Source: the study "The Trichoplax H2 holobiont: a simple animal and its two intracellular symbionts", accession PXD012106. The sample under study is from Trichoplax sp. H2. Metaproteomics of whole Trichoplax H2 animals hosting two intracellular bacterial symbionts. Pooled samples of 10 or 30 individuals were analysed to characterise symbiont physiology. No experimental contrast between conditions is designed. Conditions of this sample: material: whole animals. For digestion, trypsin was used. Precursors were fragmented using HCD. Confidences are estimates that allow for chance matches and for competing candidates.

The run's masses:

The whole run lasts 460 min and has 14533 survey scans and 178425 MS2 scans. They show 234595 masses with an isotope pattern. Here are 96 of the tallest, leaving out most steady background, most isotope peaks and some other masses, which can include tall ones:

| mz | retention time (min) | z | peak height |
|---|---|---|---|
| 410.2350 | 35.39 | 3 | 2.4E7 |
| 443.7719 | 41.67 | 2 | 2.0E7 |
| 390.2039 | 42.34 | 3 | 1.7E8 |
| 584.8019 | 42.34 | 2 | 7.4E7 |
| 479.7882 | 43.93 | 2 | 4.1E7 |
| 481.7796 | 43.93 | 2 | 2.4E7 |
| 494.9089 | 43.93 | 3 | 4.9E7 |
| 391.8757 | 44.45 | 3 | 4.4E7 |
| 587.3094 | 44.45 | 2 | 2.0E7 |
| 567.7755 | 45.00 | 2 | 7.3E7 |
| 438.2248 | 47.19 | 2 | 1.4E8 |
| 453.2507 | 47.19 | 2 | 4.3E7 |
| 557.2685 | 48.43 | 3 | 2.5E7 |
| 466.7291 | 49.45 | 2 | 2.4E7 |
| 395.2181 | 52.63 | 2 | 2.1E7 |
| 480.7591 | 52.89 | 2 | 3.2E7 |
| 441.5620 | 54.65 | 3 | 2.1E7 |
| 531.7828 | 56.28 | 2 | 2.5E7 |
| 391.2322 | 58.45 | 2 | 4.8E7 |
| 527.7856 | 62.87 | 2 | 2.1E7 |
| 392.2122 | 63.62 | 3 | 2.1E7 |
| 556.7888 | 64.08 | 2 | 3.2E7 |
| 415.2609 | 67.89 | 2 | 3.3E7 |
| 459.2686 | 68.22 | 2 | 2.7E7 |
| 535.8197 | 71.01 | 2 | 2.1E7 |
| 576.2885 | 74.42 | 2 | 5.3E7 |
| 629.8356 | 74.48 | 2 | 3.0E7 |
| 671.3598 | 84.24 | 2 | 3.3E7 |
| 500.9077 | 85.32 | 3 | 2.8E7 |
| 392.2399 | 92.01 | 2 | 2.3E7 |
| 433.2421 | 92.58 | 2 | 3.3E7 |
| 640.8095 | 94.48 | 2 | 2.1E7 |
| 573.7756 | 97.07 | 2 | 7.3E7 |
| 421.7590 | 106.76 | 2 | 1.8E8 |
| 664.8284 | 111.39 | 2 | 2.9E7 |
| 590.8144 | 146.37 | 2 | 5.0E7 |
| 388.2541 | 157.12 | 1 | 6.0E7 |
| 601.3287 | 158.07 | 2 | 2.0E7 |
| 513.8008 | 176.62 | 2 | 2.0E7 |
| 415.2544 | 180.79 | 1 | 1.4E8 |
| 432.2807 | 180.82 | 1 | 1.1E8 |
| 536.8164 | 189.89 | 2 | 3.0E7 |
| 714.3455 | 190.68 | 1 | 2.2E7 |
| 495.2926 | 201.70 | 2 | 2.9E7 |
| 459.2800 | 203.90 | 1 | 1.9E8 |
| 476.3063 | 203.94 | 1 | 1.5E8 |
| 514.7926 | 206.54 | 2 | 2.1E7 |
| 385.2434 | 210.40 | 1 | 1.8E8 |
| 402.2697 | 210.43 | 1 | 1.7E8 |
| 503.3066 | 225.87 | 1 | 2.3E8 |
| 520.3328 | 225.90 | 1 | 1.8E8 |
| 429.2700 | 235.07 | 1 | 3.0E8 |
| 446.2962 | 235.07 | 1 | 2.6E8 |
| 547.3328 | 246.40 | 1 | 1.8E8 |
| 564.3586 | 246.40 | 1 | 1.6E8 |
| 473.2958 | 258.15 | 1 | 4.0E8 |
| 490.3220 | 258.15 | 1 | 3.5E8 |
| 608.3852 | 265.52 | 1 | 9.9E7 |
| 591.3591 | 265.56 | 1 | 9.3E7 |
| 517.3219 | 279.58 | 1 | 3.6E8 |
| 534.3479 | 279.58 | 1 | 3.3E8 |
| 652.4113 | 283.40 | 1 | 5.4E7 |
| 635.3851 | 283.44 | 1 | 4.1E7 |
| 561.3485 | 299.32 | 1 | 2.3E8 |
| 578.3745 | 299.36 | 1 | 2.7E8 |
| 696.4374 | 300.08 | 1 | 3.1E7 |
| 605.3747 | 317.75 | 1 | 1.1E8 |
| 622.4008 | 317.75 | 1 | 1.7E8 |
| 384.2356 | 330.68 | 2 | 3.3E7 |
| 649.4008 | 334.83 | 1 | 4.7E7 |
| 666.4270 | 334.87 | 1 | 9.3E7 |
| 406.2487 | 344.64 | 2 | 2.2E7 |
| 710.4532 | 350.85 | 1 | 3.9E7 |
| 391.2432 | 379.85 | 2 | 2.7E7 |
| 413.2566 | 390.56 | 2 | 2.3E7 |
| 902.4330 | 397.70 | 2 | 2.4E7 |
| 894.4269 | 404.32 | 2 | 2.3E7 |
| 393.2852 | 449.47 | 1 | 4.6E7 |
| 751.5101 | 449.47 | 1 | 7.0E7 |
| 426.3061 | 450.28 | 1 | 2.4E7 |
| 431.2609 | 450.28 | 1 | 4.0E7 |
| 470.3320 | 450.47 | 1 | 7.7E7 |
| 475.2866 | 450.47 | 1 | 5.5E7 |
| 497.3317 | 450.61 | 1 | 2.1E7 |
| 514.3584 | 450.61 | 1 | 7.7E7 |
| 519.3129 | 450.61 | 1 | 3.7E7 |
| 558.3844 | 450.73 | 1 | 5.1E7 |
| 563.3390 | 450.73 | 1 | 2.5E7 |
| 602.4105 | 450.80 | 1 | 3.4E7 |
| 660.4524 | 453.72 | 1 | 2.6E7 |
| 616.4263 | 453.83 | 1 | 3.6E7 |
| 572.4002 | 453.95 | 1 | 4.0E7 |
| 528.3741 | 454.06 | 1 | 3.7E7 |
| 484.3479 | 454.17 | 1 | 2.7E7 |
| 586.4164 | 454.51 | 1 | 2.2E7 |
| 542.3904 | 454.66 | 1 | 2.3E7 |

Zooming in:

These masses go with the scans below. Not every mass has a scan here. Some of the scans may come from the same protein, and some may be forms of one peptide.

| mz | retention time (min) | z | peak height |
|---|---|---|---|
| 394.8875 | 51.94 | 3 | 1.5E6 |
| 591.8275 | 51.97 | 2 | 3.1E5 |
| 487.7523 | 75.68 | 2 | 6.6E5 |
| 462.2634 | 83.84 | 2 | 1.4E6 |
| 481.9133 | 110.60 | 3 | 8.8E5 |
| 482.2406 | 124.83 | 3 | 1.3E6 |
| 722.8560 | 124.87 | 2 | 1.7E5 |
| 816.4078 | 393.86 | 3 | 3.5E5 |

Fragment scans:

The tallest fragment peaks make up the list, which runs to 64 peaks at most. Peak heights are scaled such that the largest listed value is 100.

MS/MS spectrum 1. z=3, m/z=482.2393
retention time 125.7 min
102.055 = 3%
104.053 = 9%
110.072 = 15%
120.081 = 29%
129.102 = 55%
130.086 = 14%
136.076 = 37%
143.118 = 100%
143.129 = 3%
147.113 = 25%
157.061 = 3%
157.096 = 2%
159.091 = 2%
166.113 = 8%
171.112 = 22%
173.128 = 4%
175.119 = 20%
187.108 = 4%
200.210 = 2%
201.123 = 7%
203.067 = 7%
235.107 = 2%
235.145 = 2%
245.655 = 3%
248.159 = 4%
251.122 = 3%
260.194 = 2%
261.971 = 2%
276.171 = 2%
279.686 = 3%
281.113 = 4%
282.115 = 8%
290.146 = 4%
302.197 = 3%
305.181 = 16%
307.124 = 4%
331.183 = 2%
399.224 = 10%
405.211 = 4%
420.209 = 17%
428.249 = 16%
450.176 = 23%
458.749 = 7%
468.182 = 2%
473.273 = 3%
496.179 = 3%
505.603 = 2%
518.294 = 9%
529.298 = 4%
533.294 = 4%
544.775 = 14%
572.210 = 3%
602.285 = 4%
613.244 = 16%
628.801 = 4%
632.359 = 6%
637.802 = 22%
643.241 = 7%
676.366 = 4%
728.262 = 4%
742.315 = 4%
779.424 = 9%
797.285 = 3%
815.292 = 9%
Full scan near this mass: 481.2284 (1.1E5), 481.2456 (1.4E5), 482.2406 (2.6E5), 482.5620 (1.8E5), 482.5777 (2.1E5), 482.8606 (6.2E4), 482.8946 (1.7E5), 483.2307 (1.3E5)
Annotated peaks: 110.072 [imm(H)]; 120.081 [imm(F)]; 129.102 [y1-H2O]; 130.086 [y1-NH3]; 143.118 [a2]; 147.113 [y1]; 171.112 [b2]; 248.159 [y2]; 305.181 [y3]; 420.209 [y4]; 458.749 [y8(2+)]; 533.294 [y5]; 544.775 [y10(2+)]; 602.285 [y11(2+)]; 628.801 [y12-H2O(2+)]; 632.359 [y6]; 637.802 [y12(2+)]; 779.424 [y7]
Putative peptide: AVADGDHFVLN[+0.9840]GTK, very high
From: Short/branched chain specific acyl-CoA dehydrogenase, mitochondrial (TRIADDRAFT_58518, B3S2X4, Trichoplax adhaerens)

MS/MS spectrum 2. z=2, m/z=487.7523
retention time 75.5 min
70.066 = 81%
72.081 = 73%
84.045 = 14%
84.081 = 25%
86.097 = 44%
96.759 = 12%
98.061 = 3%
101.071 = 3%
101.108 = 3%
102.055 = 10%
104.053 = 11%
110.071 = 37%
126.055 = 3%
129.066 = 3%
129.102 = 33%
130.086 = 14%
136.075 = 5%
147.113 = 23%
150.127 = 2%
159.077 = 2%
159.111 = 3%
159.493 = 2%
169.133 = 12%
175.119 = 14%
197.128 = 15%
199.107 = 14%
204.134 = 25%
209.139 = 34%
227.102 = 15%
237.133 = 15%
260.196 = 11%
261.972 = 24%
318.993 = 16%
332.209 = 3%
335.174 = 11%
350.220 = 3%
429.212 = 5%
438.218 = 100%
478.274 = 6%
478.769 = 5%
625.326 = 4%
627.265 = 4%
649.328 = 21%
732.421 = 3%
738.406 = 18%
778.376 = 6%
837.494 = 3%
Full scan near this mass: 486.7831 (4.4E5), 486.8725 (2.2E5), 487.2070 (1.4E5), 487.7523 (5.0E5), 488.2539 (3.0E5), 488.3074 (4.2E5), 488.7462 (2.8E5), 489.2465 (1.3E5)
Annotated peaks: 70.066 [imm(P)]; 72.081 [imm(V)]; 84.045 [imm(E-H2O)]; 84.081 [imm(K-NH3)]; 86.097 [imm(L/I)]; 101.108 [imm(K)]; 102.055 [imm(E)]; 104.053 [imm(M)]; 129.102 [y1-H2O]; 130.086 [y1-NH3]; 147.113 [y1]; 169.133 [a2]; 197.128 [b2]; 199.107 [int PE-CO]; 204.134 [y2]; 227.102 [int PE]; 335.174 [y3]; 429.212 [y8-H2O(2+)]; 438.218 [y8(2+)]; 649.328 [y6]; 778.376 [y7]
Putative peptide: VPESNIMGK, very high
From: Short/branched chain specific acyl-CoA dehydrogenase, mitochondrial (TRIADDRAFT_58518, B3S2X4, Trichoplax adhaerens)

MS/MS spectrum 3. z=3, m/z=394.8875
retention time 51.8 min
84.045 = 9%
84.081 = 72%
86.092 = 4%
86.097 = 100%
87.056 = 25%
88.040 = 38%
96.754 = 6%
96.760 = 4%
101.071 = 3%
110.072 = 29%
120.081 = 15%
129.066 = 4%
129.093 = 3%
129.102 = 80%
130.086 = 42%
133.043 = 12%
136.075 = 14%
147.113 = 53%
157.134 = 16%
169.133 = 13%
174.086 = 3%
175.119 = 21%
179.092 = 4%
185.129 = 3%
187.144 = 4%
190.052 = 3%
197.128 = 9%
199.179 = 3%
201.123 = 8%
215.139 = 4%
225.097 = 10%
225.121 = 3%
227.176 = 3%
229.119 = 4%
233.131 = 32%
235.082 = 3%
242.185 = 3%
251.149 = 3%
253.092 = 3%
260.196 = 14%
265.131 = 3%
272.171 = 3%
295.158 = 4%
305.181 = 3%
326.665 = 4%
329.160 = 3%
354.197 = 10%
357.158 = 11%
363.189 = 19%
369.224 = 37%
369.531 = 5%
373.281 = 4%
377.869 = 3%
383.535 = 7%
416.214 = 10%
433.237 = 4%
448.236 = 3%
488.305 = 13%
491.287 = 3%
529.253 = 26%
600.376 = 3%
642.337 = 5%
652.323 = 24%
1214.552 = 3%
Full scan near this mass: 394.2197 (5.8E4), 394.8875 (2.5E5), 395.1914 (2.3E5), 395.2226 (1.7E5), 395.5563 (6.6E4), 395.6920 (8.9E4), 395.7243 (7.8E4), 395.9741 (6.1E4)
Annotated peaks: 84.081 [imm(K-NH3)]; 86.097 [imm(L/I)]; 87.056 [a1]; 88.040 [imm(D)]; 110.072 [imm(H)]; 129.102 [y1-H2O]; 130.086 [y1-NH3]; 147.113 [y1]; 174.086 [a2]; 187.144 [y3(2+)]; 242.185 [y2-H2O]; 260.196 [y2]; 373.281 [y3]; 488.305 [y4]; 491.287 [y8(2+)]
Putative peptide: NSHLDKDIIK, very high
From: Short/branched chain specific acyl-CoA dehydrogenase, mitochondrial (TRIADDRAFT_58518, B3S2X4, Trichoplax adhaerens)

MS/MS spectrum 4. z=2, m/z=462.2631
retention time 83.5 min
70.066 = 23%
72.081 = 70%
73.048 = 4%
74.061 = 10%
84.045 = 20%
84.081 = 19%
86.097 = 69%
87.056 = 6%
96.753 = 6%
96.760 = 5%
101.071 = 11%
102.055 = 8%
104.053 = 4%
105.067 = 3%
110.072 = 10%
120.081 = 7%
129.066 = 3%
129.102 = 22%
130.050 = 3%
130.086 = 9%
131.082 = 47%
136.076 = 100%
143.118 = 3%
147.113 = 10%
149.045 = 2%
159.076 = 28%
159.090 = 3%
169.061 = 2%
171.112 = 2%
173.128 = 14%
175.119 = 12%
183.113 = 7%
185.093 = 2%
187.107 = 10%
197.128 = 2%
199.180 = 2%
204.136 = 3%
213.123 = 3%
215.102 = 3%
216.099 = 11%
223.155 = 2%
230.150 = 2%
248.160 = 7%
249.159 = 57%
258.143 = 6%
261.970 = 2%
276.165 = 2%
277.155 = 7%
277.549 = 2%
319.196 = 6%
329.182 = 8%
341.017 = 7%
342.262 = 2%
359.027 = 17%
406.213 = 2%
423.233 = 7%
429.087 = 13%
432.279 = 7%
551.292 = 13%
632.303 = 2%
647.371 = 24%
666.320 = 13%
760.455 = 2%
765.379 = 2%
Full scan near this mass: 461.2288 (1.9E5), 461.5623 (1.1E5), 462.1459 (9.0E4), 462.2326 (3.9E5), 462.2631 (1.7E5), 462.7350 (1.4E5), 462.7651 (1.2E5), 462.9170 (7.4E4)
Annotated peaks: 74.061 [imm(T)]; 84.045 [imm(Q-NH3)]; 84.081 [imm(K-NH3)]; 86.097 [imm(L/I)]; 101.071 [imm(Q)]; 129.102 [y1-H2O]; 130.086 [y1-NH3]; 136.076 [imm(Y)]; 147.113 [y1]; 230.150 [y2-H2O]; 248.160 [y2]; 249.159 [a2]; 277.155 [b2]; 319.196 [y3]; 329.182 [int LSQ]; 432.279 [y4]; 647.371 [y6]; 760.455 [y7]
Putative peptide: YLSQLATK, very high
From: Short/branched chain specific acyl-CoA dehydrogenase, mitochondrial (TRIADDRAFT_58518, B3S2X4, Trichoplax adhaerens)
Probable co-eluting peptide: SAVDQFTR, charge 2, m/z 462.23; its peaks: 159.076 [b2]; 175.119 [y1]; 258.143 [b3]; 276.165 [y2]; 423.233 [y3]; 551.292 [y4]; 666.320 [y5]

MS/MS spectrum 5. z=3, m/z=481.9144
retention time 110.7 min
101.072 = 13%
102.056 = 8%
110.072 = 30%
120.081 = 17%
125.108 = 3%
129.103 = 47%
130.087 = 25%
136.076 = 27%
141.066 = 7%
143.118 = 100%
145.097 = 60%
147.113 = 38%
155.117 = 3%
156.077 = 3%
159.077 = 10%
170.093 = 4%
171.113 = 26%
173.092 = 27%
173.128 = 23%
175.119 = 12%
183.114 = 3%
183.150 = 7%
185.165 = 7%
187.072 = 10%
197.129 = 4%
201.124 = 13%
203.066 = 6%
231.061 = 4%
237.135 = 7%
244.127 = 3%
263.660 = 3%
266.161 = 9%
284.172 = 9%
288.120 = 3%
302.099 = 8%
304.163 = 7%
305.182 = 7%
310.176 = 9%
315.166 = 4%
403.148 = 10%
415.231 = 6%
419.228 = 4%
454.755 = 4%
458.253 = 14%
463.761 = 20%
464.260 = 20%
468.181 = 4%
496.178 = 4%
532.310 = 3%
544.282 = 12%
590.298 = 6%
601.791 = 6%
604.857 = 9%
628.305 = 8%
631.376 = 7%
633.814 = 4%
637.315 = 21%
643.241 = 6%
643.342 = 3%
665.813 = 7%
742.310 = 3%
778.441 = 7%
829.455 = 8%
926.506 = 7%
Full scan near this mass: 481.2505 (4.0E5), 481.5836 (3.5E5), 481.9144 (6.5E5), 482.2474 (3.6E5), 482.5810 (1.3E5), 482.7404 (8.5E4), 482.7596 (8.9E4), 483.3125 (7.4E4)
Compared with scan 1, this peptide measures about 0.97 Da lighter. Shared peaks include scan 1's b2, y1 and y3. Moved by the same mass, divided by the ion's charge: scan 1's y4 to 419.228, y5 to 532.310, y6 to 631.376, y7 to 778.441, y8(2+) to 458.253.
Annotated peaks: 110.072 [imm(H)]; 120.081 [imm(F)]; 129.103 [y1-H2O]; 130.087 [y1-NH3]; 141.066 [int GT-H2O]; 143.118 [a2]; 147.113 [y1]; 159.077 [int GT]; 171.113 [b2]; 187.072 [int AD]; 305.182 [y3]; 419.228 [y4]; 458.253 [y8(2+)]; 532.310 [y5]; 544.282 [y10(2+)]; 601.791 [y11(2+)]; 628.305 [y12-H2O(2+)]; 631.376 [y6]; 637.315 [y12(2+)]; 778.441 [y7]
Putative peptide: AVADGDHFVLNGTK, very high
From: Short/branched chain specific acyl-CoA dehydrogenase, mitochondrial (TRIADDRAFT_58518, B3S2X4, Trichoplax adhaerens)

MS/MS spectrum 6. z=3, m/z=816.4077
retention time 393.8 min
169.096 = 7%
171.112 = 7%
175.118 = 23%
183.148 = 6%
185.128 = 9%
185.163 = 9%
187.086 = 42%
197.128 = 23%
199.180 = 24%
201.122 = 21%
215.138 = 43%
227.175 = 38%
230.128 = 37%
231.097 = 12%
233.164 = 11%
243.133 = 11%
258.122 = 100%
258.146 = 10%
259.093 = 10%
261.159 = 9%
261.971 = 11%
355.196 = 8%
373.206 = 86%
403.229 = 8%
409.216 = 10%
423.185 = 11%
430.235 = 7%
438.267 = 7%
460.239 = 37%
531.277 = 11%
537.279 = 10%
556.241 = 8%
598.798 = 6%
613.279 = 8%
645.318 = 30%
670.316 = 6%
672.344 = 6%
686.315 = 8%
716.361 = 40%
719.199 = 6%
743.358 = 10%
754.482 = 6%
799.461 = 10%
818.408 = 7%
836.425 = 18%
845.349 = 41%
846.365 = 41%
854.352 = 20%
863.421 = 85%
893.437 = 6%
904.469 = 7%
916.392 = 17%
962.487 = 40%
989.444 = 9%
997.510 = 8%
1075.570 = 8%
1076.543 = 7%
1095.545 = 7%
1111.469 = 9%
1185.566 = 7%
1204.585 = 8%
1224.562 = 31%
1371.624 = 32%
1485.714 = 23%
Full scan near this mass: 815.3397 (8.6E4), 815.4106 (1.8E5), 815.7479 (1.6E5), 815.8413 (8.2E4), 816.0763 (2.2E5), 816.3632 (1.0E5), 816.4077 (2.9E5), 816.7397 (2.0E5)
Annotated peaks: 201.122 [int IS]; 230.128 [a2]; 233.164 [int IF-CO]; 258.122 [b2]; 258.146 [y2-H2O]; 261.159 [int IF]; 355.196 [y3-H2O]; 373.206 [y3]; 460.239 [y4]; 531.277 [y5]; 556.241 [b10(2+)]; 645.318 [y6]; 686.315 [b12(2+)]; 716.361 [y7]; 863.421 [y8]; 962.487 [y9]; 1075.570 [y10]; 1111.469 [b10]; 1224.562 [b11]; 1371.624 [b12]
Putative peptide: AWISNSEHADIFLVFANASPEK selected as M+1, very high
From: Short/branched chain specific acyl-CoA dehydrogenase, mitochondrial (TRIADDRAFT_58518, B3S2X4, Trichoplax adhaerens)

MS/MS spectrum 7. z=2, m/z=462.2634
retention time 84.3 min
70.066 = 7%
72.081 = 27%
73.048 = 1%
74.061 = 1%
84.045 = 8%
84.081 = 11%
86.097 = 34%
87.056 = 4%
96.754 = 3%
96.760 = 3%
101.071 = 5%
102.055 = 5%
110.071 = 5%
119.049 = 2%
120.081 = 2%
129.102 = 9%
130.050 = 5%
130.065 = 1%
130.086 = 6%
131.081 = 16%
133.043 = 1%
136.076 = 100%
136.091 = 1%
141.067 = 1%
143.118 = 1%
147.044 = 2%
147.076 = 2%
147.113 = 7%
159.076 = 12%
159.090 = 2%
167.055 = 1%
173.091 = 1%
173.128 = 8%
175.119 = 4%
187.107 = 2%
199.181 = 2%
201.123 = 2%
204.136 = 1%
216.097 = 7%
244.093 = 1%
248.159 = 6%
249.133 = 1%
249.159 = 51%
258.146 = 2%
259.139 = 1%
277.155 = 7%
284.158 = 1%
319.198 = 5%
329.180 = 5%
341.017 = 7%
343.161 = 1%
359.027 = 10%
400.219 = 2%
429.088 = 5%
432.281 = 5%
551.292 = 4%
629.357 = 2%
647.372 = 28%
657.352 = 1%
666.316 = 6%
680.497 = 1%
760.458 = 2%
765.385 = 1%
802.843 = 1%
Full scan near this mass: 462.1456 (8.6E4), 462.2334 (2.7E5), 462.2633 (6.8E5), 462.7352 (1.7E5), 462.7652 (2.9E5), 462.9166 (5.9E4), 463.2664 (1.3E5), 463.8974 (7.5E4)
The same precursor as scan 4. Shared peaks include scan 4's b2, y1, y2, y3, y4, y6 and y7.
Annotated peaks: 74.061 [imm(T)]; 84.045 [imm(Q-NH3)]; 84.081 [imm(K-NH3)]; 86.097 [imm(L/I)]; 101.071 [imm(Q)]; 129.102 [y1-H2O]; 130.086 [y1-NH3]; 136.076 [imm(Y)]; 147.113 [y1]; 173.091 [int AT]; 173.128 [int LS-CO]; 201.123 [int LS]; 216.097 [int SQ]; 248.159 [y2]; 249.159 [a2]; 277.155 [b2]; 319.198 [y3]; 329.180 [int LSQ]; 400.219 [int SQLA]; 432.281 [y4]; 629.357 [y6-H2O]; 647.372 [y6]; 760.458 [y7]
Putative peptide: YLSQLATK, very high
From: Short/branched chain specific acyl-CoA dehydrogenase, mitochondrial (TRIADDRAFT_58518, B3S2X4, Trichoplax adhaerens)
Probable co-eluting peptide: SAVDQFTR, charge 2, m/z 462.23; its peaks: 159.076 [b2]; 175.119 [y1]; 258.146 [b3]; 551.292 [y4]; 666.316 [y5]; 765.385 [y6]

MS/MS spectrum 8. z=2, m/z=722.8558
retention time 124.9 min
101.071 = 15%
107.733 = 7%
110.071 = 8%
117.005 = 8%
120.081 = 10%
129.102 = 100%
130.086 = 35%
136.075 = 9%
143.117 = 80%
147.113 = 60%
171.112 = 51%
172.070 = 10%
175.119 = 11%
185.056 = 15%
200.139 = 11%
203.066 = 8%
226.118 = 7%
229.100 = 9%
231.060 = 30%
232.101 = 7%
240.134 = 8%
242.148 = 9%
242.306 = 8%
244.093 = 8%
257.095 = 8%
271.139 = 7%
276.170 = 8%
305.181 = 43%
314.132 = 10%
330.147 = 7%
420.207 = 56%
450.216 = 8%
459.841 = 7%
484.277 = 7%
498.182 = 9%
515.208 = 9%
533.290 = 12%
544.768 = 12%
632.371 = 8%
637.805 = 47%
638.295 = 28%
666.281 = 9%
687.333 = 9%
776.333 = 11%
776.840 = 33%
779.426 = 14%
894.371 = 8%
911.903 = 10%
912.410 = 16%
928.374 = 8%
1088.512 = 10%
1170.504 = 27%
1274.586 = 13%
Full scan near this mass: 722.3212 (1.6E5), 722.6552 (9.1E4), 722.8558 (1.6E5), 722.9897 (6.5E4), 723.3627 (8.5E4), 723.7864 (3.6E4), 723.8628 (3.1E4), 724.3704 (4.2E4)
The same neutral mass as scan 1, at another charge. Recurring here: scan 1's y1, y3, y4, y5, y6, y7, y10(2+) and y12(2+).
Annotated peaks: 110.071 [imm(H)]; 120.081 [imm(F)]; 129.102 [y1-H2O]; 130.086 [y1-NH3]; 143.117 [a2]; 147.113 [y1]; 171.112 [b2]; 242.148 [b3]; 244.093 [int ADG]; 305.181 [y3]; 420.207 [y4]; 533.290 [y5]; 544.768 [y10(2+)]; 632.371 [y6]; 637.805 [y12(2+)]; 666.281 [b7]; 687.333 [y13(2+)]; 779.426 [y7]; 912.410 [b9]; 1088.512 [y10]; 1274.586 [y12]
Putative peptide: AVADGDHFVLN[+0.9840]GTK, very high
From: Short/branched chain specific acyl-CoA dehydrogenase, mitochondrial (TRIADDRAFT_58518, B3S2X4, Trichoplax adhaerens)

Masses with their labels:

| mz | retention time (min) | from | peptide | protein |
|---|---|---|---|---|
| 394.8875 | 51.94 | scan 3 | NSHLDKDIIK | Short/branched chain specific acyl-CoA dehydrogenase, mitochondrial (B3S2X4) |
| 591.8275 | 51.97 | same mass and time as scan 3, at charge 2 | NSHLDKDIIK | Short/branched chain specific acyl-CoA dehydrogenase, mitochondrial (B3S2X4) |
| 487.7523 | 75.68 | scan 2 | VPESNIMGK | Short/branched chain specific acyl-CoA dehydrogenase, mitochondrial (B3S2X4) |
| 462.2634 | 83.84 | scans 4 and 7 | YLSQLATK | Short/branched chain specific acyl-CoA dehydrogenase, mitochondrial (B3S2X4) |
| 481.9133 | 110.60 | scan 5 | AVADGDHFVLNGTK | Short/branched chain specific acyl-CoA dehydrogenase, mitochondrial (B3S2X4) |
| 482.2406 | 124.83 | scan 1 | AVADGDHFVLN[+0.9840]GTK | Short/branched chain specific acyl-CoA dehydrogenase, mitochondrial (B3S2X4) |
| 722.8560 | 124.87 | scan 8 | AVADGDHFVLN[+0.9840]GTK | Short/branched chain specific acyl-CoA dehydrogenase, mitochondrial (B3S2X4) |
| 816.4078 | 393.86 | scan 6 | AWISNSEHADIFLVFANASPEK selected as M+1 | Short/branched chain specific acyl-CoA dehydrogenase, mitochondrial (B3S2X4) |

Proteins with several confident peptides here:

- Scans 1, 2, 3, 4, 5, 6, 7 and 8: 5 peptides of Short/branched chain specific acyl-CoA dehydrogenase, mitochondrial (TRIADDRAFT_58518, B3S2X4, Trichoplax adhaerens). These scans cover residues 24-33, 100-107, 130-165 and 208-216 of its 370 residues.